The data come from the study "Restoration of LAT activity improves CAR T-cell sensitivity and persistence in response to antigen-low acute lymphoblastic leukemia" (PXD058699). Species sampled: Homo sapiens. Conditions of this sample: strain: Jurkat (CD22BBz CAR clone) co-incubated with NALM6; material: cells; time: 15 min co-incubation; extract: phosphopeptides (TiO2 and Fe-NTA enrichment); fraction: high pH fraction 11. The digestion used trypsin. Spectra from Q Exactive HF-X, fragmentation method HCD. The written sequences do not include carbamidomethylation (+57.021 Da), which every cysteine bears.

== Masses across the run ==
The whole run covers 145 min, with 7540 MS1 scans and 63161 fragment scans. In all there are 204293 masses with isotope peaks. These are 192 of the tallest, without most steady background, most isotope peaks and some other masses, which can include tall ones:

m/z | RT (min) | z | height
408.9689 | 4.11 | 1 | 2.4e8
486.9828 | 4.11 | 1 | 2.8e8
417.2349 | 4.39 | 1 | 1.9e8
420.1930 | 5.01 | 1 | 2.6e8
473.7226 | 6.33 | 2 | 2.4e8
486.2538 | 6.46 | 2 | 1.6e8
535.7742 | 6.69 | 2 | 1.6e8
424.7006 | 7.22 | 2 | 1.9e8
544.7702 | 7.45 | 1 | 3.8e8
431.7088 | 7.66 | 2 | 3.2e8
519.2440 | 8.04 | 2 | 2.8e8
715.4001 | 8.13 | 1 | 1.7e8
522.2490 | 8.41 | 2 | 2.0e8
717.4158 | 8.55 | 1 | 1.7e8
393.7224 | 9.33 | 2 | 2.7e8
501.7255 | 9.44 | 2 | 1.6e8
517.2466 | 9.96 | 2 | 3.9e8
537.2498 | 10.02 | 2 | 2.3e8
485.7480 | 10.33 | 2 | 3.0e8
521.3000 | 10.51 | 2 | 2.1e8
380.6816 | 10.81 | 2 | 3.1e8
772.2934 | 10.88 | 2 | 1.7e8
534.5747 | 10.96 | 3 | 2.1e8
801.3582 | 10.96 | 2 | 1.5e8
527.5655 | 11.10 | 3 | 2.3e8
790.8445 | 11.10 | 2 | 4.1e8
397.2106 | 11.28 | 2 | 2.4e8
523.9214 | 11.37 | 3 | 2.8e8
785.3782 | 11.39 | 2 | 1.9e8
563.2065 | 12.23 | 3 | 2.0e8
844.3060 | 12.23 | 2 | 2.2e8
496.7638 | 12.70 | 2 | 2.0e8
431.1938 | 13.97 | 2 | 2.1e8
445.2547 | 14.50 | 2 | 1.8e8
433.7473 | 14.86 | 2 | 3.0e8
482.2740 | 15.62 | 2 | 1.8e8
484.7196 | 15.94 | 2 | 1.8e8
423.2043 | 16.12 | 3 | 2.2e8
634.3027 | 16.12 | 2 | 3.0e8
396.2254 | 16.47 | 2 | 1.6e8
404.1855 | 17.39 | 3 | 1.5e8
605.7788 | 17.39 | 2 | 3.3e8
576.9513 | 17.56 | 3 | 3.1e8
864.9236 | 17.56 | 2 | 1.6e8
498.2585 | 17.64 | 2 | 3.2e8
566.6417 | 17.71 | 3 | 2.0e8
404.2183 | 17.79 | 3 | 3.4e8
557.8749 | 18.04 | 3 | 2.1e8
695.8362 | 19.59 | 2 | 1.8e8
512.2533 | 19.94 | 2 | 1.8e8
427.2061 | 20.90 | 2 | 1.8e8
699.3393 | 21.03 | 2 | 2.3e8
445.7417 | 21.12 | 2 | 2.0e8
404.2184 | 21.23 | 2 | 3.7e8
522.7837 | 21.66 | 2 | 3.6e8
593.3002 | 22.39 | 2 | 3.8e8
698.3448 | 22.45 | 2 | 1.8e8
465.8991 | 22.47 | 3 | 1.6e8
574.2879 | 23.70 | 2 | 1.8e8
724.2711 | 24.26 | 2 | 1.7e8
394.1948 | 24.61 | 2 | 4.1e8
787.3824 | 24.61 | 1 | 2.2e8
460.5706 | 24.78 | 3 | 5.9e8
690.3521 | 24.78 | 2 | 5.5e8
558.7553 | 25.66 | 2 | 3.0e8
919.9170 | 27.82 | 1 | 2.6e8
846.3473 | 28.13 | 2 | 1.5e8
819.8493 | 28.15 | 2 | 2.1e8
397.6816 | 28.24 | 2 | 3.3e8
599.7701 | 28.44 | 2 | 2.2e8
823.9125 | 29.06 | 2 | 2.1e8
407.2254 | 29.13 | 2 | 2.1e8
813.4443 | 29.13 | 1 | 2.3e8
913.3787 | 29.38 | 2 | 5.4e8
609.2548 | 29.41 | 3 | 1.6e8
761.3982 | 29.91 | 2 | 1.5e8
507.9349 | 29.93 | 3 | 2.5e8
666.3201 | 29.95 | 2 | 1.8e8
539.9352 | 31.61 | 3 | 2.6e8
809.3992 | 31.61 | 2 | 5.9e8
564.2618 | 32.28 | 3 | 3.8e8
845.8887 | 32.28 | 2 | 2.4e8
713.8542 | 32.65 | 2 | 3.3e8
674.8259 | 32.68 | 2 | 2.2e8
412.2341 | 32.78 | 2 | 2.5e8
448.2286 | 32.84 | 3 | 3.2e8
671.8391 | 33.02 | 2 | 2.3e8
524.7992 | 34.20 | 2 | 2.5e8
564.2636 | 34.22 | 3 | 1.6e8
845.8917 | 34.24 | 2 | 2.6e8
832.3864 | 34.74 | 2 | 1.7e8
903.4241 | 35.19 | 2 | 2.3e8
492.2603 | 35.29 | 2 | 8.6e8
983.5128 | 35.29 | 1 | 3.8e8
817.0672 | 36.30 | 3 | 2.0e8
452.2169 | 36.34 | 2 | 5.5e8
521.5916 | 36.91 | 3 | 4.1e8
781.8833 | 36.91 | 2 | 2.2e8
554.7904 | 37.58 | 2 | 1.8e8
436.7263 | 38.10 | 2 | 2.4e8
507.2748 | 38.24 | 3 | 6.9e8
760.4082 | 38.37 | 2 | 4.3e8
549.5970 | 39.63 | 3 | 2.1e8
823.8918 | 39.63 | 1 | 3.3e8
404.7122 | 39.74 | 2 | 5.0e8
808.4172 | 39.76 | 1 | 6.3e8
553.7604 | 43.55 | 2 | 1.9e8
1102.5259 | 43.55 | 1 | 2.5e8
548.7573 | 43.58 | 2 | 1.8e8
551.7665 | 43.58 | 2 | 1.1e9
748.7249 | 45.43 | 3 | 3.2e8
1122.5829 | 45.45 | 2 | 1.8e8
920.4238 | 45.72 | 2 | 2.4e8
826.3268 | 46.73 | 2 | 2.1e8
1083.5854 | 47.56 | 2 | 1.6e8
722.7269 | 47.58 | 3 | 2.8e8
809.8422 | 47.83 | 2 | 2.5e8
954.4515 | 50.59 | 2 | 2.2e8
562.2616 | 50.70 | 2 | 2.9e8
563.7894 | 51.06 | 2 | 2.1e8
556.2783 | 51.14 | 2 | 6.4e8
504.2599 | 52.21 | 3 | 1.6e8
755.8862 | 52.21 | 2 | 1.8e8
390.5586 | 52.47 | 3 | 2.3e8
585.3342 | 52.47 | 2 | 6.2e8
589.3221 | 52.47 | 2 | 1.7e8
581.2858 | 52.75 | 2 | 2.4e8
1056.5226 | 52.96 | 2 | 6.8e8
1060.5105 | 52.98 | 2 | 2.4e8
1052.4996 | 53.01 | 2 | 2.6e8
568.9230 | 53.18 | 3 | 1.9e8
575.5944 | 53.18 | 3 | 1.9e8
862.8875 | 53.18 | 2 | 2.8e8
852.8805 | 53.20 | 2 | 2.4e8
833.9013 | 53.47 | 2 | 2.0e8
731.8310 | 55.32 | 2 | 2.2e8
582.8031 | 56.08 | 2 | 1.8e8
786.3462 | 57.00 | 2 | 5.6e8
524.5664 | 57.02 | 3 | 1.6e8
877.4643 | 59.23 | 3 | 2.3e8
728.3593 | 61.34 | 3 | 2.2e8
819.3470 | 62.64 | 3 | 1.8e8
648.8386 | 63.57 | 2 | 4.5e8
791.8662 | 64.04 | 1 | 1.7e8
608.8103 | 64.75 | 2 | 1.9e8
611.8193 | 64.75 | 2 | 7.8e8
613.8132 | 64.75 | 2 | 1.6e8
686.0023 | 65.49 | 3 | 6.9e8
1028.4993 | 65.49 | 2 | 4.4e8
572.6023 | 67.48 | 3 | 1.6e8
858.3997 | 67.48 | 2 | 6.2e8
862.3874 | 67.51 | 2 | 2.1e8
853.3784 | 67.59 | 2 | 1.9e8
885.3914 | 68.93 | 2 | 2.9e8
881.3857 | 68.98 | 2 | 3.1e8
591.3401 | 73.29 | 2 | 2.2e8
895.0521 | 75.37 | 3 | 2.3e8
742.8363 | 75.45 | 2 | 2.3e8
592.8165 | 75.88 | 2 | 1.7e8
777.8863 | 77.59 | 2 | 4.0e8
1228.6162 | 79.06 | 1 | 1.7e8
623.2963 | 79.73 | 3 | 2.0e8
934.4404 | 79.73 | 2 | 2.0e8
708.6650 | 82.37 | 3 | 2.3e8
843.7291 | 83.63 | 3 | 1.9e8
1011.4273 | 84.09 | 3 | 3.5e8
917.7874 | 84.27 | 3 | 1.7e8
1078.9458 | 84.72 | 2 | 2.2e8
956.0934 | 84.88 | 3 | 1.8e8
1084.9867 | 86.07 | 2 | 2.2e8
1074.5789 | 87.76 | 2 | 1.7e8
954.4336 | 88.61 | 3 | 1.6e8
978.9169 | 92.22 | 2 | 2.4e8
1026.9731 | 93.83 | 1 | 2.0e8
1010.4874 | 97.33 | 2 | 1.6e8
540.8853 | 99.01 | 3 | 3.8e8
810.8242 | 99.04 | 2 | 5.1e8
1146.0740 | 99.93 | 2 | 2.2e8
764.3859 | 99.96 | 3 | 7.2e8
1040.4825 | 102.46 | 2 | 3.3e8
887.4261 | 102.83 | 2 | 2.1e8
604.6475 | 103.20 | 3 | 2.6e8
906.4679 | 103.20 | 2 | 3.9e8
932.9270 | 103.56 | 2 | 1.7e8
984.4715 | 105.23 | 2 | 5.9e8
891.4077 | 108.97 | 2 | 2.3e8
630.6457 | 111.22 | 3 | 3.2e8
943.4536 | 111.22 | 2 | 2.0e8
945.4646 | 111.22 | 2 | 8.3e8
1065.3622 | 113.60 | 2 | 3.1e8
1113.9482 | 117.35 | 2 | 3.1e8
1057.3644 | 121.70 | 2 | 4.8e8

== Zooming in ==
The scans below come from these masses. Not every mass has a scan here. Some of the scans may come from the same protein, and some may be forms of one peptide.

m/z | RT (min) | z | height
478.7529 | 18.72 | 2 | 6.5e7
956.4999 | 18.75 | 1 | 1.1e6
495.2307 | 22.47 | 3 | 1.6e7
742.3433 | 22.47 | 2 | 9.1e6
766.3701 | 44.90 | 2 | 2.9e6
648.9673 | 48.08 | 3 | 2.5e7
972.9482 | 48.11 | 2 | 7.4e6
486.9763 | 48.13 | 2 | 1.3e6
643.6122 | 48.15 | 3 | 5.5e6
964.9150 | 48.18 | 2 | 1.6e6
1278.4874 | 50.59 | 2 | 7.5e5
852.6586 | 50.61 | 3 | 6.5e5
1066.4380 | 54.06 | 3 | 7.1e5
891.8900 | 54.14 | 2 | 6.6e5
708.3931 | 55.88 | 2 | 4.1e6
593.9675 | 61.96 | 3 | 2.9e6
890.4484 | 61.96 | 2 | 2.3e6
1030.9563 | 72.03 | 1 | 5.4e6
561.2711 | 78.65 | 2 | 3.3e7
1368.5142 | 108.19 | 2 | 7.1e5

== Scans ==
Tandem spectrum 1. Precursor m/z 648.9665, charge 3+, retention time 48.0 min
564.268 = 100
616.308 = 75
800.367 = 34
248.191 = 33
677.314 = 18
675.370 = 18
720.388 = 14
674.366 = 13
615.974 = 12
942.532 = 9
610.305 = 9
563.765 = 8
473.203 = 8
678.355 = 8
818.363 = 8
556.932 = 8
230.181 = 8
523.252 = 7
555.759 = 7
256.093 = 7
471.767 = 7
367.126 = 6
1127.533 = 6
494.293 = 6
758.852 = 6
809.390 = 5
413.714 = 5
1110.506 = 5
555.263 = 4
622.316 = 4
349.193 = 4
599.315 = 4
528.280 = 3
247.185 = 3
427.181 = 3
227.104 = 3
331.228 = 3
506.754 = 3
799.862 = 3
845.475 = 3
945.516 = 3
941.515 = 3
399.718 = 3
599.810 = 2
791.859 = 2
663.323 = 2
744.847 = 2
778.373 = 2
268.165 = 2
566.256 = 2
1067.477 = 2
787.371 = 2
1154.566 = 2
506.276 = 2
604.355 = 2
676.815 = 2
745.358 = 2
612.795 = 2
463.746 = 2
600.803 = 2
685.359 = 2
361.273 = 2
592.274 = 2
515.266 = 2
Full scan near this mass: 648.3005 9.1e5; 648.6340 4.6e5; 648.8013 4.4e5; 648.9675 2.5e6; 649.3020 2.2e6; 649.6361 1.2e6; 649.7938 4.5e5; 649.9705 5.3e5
ID: R(+6.02)NR(+6.02)EEEWDPEYT(+79.97)PK(+4.03)
Probability correct: 99%
Next best: nothing close
Peak identities:
int. PE	227.104
y2-H2O	230.181
y2	248.191
y3-H3PO4	331.228
b5 2+	349.193
b6 2+	413.714
y4-H3PO4	494.293
b7 2+	506.754
b8-H2O 2+	555.263
b8-NH3 2+	555.759
b8 2+	564.268
y4	592.274
b9 2+	612.795
prec-H3PO4 3+	616.308
b10 2+	677.314
y6-H3PO4	720.388
b11 2+	758.852
y6-H2O	800.367
b6-NH3	809.390
y6	818.363
b8-NH3	1110.506
b8	1127.533

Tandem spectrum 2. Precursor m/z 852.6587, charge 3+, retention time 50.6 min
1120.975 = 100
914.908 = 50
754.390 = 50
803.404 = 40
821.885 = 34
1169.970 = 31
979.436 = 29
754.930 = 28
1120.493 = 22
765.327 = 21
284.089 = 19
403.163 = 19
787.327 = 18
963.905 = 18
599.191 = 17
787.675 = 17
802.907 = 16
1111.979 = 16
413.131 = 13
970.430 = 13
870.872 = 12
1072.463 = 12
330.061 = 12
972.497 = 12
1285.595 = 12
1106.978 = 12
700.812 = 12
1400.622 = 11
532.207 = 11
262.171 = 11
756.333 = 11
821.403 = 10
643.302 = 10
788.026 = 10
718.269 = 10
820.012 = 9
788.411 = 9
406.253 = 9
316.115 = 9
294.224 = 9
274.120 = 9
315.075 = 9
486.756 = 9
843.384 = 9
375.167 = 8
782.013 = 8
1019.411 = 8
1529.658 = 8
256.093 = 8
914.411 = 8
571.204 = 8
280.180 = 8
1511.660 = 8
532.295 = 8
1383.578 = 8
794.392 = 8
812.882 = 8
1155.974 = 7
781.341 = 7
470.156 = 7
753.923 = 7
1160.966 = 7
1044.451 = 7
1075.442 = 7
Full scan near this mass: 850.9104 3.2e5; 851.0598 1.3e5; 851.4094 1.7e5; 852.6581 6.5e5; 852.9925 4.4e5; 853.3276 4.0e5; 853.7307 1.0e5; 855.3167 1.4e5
ID: FS(+79.97)GEEGEIEDDES(+79.97)GTENR(+6.02)EEK(+4.03)
Probability correct: 98%
Next best: nothing close
Peak identities:
y2-H2O	262.171
b3-H3PO4	274.120
y2	280.180
b2	315.075
int. GEE	316.115
b4-H3PO4	403.163
y8 2+	486.756
b5-H3PO4	532.207
y11-H3PO4 2+	643.302
y12-H3PO4 2+	700.812
b7-H3PO4	718.269
y13-H3PO4 2+	765.327
prec-H3PO4 3+	820.012
y14-H3PO4 2+	821.885
y14 2+	870.872
y16-H3PO4 2+	914.908
y16 2+	963.905
y8	972.497
y17-H3PO4 2+	979.436
y17-H2O 2+	1019.411
y19-H3PO4 2+	1072.463
b10-H3PO4	1075.442
y20-H3PO4 2+	1155.974
y11-H3PO4	1285.595
y11	1383.578
y12-H3PO4	1400.622
y13-H3PO4	1529.658

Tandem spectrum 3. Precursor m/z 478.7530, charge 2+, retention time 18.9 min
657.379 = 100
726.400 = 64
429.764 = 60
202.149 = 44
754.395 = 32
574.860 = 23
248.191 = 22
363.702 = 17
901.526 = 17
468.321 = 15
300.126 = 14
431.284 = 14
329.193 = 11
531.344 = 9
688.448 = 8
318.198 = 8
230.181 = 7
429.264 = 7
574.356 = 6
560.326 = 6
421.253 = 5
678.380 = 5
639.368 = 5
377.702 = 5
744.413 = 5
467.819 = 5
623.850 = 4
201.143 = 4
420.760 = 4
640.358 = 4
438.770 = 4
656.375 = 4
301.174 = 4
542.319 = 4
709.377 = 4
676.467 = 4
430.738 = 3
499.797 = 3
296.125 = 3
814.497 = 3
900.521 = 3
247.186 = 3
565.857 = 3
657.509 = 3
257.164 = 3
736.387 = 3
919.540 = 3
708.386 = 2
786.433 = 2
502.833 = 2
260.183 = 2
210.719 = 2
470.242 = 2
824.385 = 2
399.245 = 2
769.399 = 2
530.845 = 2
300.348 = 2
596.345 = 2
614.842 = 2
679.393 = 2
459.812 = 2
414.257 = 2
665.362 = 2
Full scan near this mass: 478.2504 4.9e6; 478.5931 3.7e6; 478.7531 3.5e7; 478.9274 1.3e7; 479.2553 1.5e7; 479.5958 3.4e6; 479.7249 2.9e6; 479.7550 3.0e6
ID: K(+4.03)S(+79.97)PEIHR(+6.02)
Probability correct: 99%
Next best: nothing close
Peak identities:
b2-H3PO4	202.149
b2	300.126
y2-NH3	301.174
y2	318.198
y5 2+	329.193
y6-H3PO4 2+	363.702
y3-NH3	414.257
prec-H3PO4 2+	429.764
y3	431.284
prec-NH3 2+	470.242
y4-H2O	542.319
y4	560.326
y5-H2O	639.368
y5-NH3	640.358
y5	657.379
y6-H3PO4	726.400
y6	824.385

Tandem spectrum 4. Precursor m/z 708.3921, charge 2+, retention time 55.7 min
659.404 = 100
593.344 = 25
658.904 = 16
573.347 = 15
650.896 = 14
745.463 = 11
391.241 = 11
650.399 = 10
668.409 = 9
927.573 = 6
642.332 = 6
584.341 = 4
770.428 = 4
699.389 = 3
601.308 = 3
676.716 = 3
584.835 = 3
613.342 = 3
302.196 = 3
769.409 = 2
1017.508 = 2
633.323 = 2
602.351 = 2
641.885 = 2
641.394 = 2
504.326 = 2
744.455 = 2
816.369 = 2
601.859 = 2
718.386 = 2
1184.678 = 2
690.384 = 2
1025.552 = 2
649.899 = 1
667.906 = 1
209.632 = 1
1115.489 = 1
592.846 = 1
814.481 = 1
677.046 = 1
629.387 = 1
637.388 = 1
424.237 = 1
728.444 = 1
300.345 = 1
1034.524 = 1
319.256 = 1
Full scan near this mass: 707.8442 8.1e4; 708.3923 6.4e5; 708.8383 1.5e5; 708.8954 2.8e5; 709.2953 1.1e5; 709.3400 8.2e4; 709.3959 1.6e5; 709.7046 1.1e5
ID: R(+6.02)IDIS(+79.97)PSTFR(+6.02)K(+4.03)
Probability correct: 60%
Next best: nothing close
Peak identities:
b3	391.241
b4	504.326
b5-H3PO4	573.347
b10-H3PO4 2+	584.341
b10 2+	633.323
prec-H3PO4 2+	659.404
prec-H2O 2+	699.389
y6	745.463
y7-H3PO4	814.481
y8-H3PO4	927.573
y8	1025.552

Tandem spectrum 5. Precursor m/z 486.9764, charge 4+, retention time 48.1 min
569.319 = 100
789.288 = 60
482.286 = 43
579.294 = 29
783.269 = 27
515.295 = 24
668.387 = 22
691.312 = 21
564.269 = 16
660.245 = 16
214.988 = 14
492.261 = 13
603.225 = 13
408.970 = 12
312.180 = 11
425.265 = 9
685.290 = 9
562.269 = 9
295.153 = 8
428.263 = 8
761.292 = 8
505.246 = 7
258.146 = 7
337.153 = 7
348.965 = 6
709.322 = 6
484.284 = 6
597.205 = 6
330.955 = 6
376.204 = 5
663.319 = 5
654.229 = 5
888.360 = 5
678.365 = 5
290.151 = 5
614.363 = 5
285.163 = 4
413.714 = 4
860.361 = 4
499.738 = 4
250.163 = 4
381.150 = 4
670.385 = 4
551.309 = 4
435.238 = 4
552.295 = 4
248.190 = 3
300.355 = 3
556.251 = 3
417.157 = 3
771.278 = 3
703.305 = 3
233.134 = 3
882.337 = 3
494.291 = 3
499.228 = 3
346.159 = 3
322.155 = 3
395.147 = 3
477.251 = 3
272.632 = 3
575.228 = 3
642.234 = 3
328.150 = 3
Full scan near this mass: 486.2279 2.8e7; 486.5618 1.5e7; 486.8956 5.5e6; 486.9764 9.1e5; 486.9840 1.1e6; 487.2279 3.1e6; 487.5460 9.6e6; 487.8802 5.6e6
ID: none found

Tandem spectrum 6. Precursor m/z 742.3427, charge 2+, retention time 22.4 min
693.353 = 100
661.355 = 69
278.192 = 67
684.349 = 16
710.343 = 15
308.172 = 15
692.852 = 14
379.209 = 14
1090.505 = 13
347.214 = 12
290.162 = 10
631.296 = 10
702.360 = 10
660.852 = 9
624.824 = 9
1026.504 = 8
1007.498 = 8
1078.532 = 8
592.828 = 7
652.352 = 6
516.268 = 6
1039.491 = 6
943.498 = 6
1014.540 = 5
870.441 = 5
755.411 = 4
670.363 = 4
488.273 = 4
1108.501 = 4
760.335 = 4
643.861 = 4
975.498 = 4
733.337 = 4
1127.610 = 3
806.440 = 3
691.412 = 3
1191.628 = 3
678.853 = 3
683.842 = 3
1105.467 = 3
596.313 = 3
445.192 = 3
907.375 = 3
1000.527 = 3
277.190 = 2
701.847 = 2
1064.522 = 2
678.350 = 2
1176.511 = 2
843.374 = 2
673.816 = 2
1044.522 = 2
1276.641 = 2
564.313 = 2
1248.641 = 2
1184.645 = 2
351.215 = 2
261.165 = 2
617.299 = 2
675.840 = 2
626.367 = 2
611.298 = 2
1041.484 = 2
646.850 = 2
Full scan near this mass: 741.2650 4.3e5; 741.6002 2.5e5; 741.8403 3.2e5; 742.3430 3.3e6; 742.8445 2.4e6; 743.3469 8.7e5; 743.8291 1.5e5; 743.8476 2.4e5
ID: HGLAHDEM(+15.99)K(+4.03)S(+79.97)PR(+6.02)
Probability correct: 99%
Next best: nothing close
Peak identities:
y2-NH3	261.165
y2	278.192
b3-H2O	290.162
b3	308.172
y3-H3PO4	347.214
a4	351.215
b4	379.209
y3	445.192
a5	488.273
b5	516.268
y10-H3PO4 2+	596.313
y11-H3PO4 2+	624.824
y5-H3PO4	626.367
b6	631.296
y11 2+	673.816
prec-H3PO4 2+	693.353
prec-CH4SO 2+	710.343
prec-H2O 2+	733.337
y6-H3PO4	755.411
b7	760.335
b8-CH4SO	843.374
y7-H3PO4	870.441
b8	907.375
b9-CH4SO	975.498
y8-H3PO4	1007.498
b9	1039.491
y8-CH4SO	1041.484
y9-H3PO4	1078.532
y8	1105.467
y9	1176.511
y10-H3PO4	1191.628
y11-H3PO4	1248.641

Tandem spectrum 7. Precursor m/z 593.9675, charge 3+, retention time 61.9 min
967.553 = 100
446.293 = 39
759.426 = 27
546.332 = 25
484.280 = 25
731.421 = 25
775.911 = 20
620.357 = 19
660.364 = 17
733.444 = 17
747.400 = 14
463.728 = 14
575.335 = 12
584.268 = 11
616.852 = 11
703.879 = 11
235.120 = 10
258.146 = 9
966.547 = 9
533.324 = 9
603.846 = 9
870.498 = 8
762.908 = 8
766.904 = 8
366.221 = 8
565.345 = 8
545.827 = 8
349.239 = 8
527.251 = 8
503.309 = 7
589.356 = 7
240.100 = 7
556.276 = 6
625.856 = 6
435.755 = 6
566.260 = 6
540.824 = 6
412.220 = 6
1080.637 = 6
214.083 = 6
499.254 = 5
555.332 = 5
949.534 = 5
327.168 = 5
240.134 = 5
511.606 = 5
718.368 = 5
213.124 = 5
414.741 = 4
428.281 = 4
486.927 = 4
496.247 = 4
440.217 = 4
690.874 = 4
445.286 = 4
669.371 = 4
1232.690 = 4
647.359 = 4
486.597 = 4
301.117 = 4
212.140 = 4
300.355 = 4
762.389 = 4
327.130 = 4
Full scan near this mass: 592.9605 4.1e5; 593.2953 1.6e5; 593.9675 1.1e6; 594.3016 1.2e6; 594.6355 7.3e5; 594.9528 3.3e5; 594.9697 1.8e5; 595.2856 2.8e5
ID: LGSSSTS(+79.97)IPHLSSPPTK(+4.03)
Probability correct: 85%
Next best: LGSSST(+79.97)SIPHLSSPPTK(+4.03) [10%]
Localization is not certain.
Peak identities (best match):
int. PH	235.120
b3-H2O	240.134
b3	258.146
b4-H2O	327.168
y3	349.239
y4-H2O	428.281
y8 2+	435.755
y4	446.293
y9 2+	484.280
y5	533.324
y10 2+	540.824
y16 3+	556.276
y11-H3PO4 2+	575.335
y6	620.357
y12-H3PO4 2+	625.856
y13-H3PO4 2+	669.371
y13 2+	718.368
y7	733.444
y8	870.498
y9-H2O	949.534
y9	967.553
y10	1080.637

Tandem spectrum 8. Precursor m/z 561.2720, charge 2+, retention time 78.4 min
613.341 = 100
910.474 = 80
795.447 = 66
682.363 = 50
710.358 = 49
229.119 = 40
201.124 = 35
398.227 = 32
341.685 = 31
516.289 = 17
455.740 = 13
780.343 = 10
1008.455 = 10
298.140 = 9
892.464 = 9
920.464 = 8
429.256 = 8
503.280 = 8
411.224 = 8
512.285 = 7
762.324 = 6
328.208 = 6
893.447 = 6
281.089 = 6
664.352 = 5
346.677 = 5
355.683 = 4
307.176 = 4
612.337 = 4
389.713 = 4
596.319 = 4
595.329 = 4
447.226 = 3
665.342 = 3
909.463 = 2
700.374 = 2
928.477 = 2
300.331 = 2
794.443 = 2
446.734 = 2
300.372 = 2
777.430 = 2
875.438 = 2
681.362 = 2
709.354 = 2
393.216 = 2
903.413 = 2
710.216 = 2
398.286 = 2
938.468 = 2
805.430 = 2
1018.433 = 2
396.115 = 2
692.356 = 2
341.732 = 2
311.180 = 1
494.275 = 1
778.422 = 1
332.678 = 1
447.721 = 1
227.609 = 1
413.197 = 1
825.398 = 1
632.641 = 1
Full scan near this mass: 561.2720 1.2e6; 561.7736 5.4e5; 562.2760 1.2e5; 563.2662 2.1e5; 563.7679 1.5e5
ID: IDIS(+79.97)PSTFR(+6.02)
Probability correct: 99%
Next best: nothing close
Peak identities:
a2	201.124
b2	229.119
int. IS(+79.97)	281.089
y5 2+	307.176
y2-NH3	311.180
y2	328.208
y6-H3PO4 2+	341.685
int. DIS(+79.97)	396.115
y7-H3PO4 2+	398.227
b4-H3PO4	411.224
y3	429.256
y8-H3PO4 2+	455.740
prec-H3PO4 2+	512.285
y4	516.289
y5-H2O	595.329
y5-NH3	596.319
y5	613.341
y6-H3PO4	682.363
y6-H2O	762.324
y6	780.343
y7-H3PO4	795.447
y8-H3PO4	910.474
y8	1008.455

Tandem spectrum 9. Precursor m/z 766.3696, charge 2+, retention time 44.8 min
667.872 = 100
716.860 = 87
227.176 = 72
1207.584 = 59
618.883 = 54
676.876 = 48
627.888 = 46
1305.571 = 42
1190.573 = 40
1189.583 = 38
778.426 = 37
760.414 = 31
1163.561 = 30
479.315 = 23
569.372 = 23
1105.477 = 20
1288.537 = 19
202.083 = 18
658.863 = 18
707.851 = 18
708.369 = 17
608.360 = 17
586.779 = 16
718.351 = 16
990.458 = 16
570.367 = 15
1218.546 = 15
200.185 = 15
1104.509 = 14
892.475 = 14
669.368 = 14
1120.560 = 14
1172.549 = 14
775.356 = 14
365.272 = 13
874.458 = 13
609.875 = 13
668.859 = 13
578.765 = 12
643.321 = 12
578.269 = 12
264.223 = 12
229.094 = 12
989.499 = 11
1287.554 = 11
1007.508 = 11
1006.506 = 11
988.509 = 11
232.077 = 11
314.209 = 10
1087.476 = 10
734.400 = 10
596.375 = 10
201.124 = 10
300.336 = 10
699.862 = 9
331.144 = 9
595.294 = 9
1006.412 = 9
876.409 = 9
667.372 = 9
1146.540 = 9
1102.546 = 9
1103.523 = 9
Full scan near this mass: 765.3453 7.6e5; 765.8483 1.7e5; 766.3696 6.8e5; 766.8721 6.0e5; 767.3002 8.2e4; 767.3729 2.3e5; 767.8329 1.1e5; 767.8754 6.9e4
ID: ILSNNNTS(+79.97)ENTLK(+4.03)
Probability correct: 95%
Next best: nothing close
Peak identities:
b2	227.176
y2	264.223
b3	314.209
y3	365.272
y4	479.315
y5	608.360
y6	775.356
y7-H3PO4	778.426
y7	876.409
y8-H3PO4	892.475
y8	990.458
y9-H3PO4	1006.506
y9-H3PO4 iso1	1007.508
y9-NH3	1087.476
y9	1104.509
y10-H3PO4	1120.560
y11-H3PO4	1207.584
y10	1218.546
y11-H2O	1287.554
y11-NH3	1288.537
y11	1305.571

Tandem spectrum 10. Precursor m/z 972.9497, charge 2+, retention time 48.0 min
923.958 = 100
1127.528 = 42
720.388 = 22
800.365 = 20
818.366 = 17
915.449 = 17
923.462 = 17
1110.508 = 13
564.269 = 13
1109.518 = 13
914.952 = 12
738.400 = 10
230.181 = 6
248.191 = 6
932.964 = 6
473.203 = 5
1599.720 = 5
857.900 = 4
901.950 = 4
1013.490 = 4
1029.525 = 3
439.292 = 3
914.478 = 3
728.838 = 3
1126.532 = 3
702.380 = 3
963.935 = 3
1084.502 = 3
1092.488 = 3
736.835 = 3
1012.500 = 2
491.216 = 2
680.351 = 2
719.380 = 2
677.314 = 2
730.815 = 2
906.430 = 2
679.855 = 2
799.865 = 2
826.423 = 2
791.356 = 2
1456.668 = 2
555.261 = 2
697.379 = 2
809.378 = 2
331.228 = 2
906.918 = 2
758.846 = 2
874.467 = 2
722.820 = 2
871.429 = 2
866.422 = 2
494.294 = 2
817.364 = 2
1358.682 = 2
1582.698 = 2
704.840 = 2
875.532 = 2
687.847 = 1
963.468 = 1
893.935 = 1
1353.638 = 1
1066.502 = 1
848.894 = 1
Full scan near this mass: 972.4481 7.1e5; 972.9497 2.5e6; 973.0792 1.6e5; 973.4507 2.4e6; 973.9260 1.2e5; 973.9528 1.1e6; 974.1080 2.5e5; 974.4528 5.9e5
The same neutral mass as scan 1, in a different charge state and at about the same time. Recurring here: that scan's b8, b8 2+, b10 2+, b11 2+, y2 and y6.
ID: R(+6.02)NR(+6.02)EEEWDPEYT(+79.97)PK(+4.03)
Probability correct: 99%
Next best: nothing close
Peak identities:
y2-H2O	230.181
y2	248.191
y3-H3PO4	331.228
b3	439.292
y4-H3PO4	494.294
b8-H2O 2+	555.261
b8 2+	564.269
b10 2+	677.314
b5-NH3	680.351
b5	697.379
y6-H3PO4	720.388
b11 2+	758.846
y6	818.366
b6	826.423
b13-H3PO4 2+	848.894
prec-H3PO4 2+	923.958
prec-H2O 2+	963.935
b7	1012.500
b8-H2O	1109.518
b8-NH3	1110.508
b8	1127.528
b12-H3PO4	1599.720

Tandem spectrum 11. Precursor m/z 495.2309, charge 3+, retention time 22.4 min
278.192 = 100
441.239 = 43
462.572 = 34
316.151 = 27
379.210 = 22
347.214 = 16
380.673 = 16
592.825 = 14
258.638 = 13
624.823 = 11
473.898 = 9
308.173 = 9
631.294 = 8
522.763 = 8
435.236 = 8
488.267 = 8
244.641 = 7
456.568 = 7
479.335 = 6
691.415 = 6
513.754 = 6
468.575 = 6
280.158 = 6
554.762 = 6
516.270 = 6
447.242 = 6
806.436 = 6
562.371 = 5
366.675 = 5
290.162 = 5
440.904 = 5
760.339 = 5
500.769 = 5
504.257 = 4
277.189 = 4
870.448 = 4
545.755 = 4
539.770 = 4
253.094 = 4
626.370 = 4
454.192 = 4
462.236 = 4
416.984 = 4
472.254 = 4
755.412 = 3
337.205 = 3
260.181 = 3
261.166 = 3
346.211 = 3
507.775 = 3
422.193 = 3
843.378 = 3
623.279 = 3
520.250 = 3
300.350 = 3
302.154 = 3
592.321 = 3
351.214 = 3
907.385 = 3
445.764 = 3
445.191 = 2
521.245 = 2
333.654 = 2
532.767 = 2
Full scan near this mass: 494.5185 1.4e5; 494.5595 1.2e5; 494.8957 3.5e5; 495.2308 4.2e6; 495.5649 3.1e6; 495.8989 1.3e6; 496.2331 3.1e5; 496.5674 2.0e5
The same neutral mass as scan 6, at another charge and at about the same time. The peaks in common include scan 6's b3, b4, b5, b6, b7, y2 and y3.
ID: HGLAHDEM(+15.99)K(+4.03)S(+79.97)PR(+6.02)
Probability correct: 99%
Next best: nothing close
Peak identities:
int. HD	253.094
b5 2+	258.638
y2-H2O	260.181
y2-NH3	261.166
y2	278.192
y4-H2O 2+	280.158
b3-H2O	290.162
b3	308.173
b6 2+	316.151
y3-H3PO4	347.214
a4	351.214
b4	379.210
b7 2+	380.673
y3	445.191
b8 2+	454.192
prec-H3PO4 3+	462.572
prec-CH4SO 3+	473.898
y4-H3PO4	479.335
y8-H3PO4 2+	504.257
b5	516.270
b9 2+	520.250
y9-H3PO4 2+	539.770
b10-H3PO4 2+	554.762
y11-H3PO4 2+	624.823
y5-H3PO4	626.370
b6	631.294
y6-H3PO4	755.412
b7	760.339
b8-CH4SO	843.378
y7-H3PO4	870.448

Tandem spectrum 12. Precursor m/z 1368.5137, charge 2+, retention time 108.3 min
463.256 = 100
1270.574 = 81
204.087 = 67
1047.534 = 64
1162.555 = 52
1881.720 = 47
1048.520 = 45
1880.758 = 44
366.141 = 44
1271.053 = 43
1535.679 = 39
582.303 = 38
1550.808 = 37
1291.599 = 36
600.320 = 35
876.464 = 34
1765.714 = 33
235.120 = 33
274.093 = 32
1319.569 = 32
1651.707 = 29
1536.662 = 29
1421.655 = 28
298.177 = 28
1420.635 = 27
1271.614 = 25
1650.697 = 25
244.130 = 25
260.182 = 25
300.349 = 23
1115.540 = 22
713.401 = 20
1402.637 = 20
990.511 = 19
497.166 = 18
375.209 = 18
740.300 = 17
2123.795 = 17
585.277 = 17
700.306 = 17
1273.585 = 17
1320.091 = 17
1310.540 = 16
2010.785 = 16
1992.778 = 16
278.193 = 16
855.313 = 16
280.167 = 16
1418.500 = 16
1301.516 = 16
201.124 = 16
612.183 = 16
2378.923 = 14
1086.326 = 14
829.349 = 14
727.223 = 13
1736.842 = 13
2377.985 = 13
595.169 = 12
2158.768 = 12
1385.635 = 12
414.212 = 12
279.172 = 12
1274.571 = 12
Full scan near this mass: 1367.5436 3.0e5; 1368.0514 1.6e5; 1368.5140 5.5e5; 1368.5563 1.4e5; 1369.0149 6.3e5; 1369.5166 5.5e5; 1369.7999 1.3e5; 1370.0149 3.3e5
ID: SGVS(+79.97)SDNEDDDDEEDGNYLHPSLF
Probability correct: 60%
Next best: SGVSS(+79.97)DNEDDDDEEDGNYLHPSLF [35%]
Localization is not certain.
Peak identities (best match):
int. SL	201.124
int. HP	235.120
b3	244.130
y2	279.172
int. PSL-H2O	280.167
int. PSL	298.177
int. YLH	414.212
y4	463.256
y5-H2O	582.303
b6-H2O	595.169
y5	600.320
y6	713.401
b7	727.223
y7	876.464
y8	990.511
y9	1047.534
b10	1086.326
y10	1162.555
y11-H2O	1273.585
y11-NH3	1274.571
y11	1291.599
y12-H2O	1402.637
y12	1420.635
y13	1535.679
y14	1650.697
y14 iso1	1651.707
y15	1765.714
y16	1880.758
y17-NH3	1992.778
y18	2123.795

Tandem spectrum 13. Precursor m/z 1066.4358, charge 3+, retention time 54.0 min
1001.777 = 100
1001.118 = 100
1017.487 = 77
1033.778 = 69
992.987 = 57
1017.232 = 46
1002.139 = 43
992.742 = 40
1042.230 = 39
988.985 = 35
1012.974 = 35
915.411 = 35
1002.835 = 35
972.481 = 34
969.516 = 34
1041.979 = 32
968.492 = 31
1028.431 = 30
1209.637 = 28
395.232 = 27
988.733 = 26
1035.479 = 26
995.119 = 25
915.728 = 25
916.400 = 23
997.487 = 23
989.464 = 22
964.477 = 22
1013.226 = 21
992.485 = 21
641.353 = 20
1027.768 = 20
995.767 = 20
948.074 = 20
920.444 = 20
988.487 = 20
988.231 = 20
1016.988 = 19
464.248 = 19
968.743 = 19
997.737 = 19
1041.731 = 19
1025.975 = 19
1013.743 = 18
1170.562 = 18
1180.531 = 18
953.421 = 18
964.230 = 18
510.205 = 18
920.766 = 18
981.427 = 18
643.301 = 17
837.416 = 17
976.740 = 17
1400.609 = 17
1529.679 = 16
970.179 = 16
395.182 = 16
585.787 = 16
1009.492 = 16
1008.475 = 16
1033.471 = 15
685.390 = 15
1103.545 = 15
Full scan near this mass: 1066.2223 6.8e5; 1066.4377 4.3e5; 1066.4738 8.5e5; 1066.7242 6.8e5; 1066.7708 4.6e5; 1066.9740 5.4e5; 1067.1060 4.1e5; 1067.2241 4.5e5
ID: WAHDK(+4.03)FS(+79.97)GEEGEIEDDES(+79.97)GTENR(+6.02)EEK(+4.03)
Probability correct: 80%
Next best: WAHDK(+4.03)FS(+79.97)GEEGEIEDDESGT(+79.97)ENR(+6.02)EEK(+4.03) [10%]
Localization is not certain.
Peak identities (best match):
b3	395.182
b4	510.205
y10-H3PO4 2+	585.787
y11-H3PO4 2+	643.301
y5	685.390
b16-H3PO4 2+	916.400
y8	972.481
y17 2+	1028.431
prec-H3PO4 3+	1033.778
y10-H3PO4	1170.562
y12-H3PO4	1400.609
y13-H3PO4	1529.679

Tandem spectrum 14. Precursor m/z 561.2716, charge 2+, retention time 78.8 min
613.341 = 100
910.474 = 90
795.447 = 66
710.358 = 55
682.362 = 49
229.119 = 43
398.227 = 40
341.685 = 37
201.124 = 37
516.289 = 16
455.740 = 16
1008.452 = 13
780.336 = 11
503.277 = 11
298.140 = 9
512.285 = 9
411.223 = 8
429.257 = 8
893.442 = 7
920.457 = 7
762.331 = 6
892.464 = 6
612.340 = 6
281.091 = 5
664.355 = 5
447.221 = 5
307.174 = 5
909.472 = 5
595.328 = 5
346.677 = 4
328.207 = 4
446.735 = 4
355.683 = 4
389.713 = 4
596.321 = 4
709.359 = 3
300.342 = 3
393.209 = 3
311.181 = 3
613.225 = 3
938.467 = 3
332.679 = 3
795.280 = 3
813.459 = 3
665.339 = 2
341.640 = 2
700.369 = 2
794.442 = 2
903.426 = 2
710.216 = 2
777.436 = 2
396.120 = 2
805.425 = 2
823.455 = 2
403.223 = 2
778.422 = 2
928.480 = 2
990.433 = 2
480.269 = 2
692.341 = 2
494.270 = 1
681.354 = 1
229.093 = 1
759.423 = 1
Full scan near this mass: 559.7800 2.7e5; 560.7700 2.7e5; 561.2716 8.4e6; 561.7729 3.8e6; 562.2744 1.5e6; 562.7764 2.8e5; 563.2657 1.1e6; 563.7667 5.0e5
Same precursor as scan 8 and at about the same time. Recurring here: that scan's b2, y2, y3, y4, y5, y5 2+, y6 and y8.
ID: IDIS(+79.97)PSTFR(+6.02)
Probability correct: 99%
Next best: nothing close
Peak identities:
a2	201.124
b2	229.119
int. IS(+79.97)	281.091
y5 2+	307.174
y2-NH3	311.181
y2	328.207
y6-H3PO4 2+	341.685
int. DIS(+79.97)	396.120
y7-H3PO4 2+	398.227
b4-H3PO4	411.223
y3	429.257
y7 2+	447.221
y8-H3PO4 2+	455.740
prec-H3PO4 2+	512.285
y4	516.289
y5-H2O	595.328
y5-NH3	596.321
y5	613.341
y6-H3PO4	682.362
y6-H2O	762.331
y6	780.336
y7-H3PO4	795.447
y8-H3PO4	910.474
y8-H2O	990.433
y8	1008.452

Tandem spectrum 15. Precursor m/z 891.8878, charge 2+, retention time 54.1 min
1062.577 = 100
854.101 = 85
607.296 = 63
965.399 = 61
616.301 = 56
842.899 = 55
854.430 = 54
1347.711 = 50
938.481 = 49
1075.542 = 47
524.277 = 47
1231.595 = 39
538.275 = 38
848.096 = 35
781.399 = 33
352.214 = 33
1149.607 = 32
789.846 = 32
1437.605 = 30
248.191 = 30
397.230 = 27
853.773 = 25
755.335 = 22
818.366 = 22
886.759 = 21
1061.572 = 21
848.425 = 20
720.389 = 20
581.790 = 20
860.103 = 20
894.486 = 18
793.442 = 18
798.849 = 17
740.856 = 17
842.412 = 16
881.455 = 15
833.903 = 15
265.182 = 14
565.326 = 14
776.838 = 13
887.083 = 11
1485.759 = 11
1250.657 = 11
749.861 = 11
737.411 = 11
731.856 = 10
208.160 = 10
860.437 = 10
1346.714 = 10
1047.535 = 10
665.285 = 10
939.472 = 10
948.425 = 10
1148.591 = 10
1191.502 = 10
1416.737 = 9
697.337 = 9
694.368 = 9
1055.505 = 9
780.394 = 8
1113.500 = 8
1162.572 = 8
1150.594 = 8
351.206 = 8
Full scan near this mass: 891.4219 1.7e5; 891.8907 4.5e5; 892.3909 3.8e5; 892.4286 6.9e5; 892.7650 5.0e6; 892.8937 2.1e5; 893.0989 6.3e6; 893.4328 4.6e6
ID: unknown

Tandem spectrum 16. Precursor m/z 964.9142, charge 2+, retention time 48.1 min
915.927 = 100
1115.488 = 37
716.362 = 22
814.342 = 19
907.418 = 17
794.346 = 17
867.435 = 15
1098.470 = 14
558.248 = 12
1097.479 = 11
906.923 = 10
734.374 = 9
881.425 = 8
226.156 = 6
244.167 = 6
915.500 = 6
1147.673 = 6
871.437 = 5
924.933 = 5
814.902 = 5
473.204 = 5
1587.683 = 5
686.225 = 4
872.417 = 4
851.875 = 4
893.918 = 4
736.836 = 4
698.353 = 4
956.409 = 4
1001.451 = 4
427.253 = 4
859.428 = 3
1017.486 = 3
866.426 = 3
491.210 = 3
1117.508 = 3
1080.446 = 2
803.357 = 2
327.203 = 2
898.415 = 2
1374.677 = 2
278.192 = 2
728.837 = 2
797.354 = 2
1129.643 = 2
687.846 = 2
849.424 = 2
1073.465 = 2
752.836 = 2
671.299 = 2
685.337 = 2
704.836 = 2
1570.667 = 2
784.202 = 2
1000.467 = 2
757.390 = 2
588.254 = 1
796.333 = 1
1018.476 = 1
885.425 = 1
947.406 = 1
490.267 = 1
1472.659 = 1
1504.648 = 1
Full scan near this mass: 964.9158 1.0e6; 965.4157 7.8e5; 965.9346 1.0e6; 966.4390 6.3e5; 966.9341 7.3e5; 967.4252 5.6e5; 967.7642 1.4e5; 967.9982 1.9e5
ID: RNREEEWDPEYT(+79.97)PK
Probability correct: 99%
Next best: nothing close
Peak identities:
y2-H2O	226.156
y2	244.167
y3-H3PO4	327.203
b3	427.253
y4-H3PO4	490.267
b8 2+	558.248
y4	588.254
b10 2+	671.299
b5	685.337
y6-H3PO4	716.362
b11 2+	752.836
b12-H3PO4 2+	794.346
y6-H2O	796.333
b6-NH3	797.354
y6	814.342
prec-H3PO4 2+	915.927
prec-NH3 2+	956.409
b7	1000.467
y8-H3PO4	1017.486
b8-H2O	1097.479
b8-NH3	1098.470
b8	1115.488
b11	1504.648
b12-H3PO4	1587.683

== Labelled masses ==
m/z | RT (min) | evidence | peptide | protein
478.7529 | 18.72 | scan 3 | K(+4.03)S(+79.97)PEIHR(+6.02) | THRAP3 (or a close relative)
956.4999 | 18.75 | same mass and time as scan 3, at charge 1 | K(+4.03)S(+79.97)PEIHR(+6.02) | THRAP3 (or a close relative)
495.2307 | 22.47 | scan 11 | HGLAHDEM(+15.99)K(+4.03)S(+79.97)PR(+6.02) | THRAP3
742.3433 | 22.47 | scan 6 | HGLAHDEM(+15.99)K(+4.03)S(+79.97)PR(+6.02) | THRAP3
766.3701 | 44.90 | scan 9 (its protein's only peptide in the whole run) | ILSNNNTS(+79.97)ENTLK(+4.03) | TRPM7 (rests on one peptide)
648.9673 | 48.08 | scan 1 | R(+6.02)NR(+6.02)EEEWDPEYT(+79.97)PK(+4.03) | THRAP3
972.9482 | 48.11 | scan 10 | R(+6.02)NR(+6.02)EEEWDPEYT(+79.97)PK(+4.03) | THRAP3
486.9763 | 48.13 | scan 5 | unknown | -
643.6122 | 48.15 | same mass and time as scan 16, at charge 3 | RNREEEWDPEYT(+79.97)PK | THRAP3
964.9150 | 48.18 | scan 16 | RNREEEWDPEYT(+79.97)PK | THRAP3
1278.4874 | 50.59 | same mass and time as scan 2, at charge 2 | FS(+79.97)GEEGEIEDDES(+79.97)GTENR(+6.02)EEK(+4.03) | THRAP3
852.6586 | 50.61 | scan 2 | FS(+79.97)GEEGEIEDDES(+79.97)GTENR(+6.02)EEK(+4.03) | THRAP3
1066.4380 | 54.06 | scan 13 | WAHDK(+4.03)FS(+79.97)GEEGEIEDDES(+79.97)GTENR(+6.02)EEK(+4.03) (site uncertain) | THRAP3
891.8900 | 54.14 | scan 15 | unknown | -
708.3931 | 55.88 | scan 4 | R(+6.02)IDIS(+79.97)PSTFR(+6.02)K(+4.03) (uncertain) | THRAP3, if the peptide is right
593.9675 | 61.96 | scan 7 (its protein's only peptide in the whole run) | LGSSSTS(+79.97)IPHLSSPPTK(+4.03) (site uncertain) | TRPM7 (rests on one peptide)
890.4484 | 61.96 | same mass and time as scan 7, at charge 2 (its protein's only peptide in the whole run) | LGSSSTS(+79.97)IPHLSSPPTK(+4.03) (site uncertain) | TRPM7 (rests on one peptide)
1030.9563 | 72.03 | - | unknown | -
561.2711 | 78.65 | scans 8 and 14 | IDIS(+79.97)PSTFR(+6.02) | THRAP3
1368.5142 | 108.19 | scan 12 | SGVS(+79.97)SDNEDDDDEEDGNYLHPSLF (site uncertain) | SFSWAP

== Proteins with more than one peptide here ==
- Scans 1, 2, 3, 6, 8, 10, 11, 13, 14 and 16: 6 peptides of Thyroid hormone receptor-associated protein 3 (THRAP3, Q9Y2W1). These scans cover residues 671-677, 679-687, 689-700, 863-876 and 922-947 of its 955 residues. 1 of the peptides could also come from a close relative. Scan 4 may belong here too.
- Scans 7 and 9: 2 peptides of Transient receptor potential cation channel subfamily M member 7 (TRPM7, Q96QT4). These scans cover residues 1384-1400 and 1461-1473 of its 1865 residues.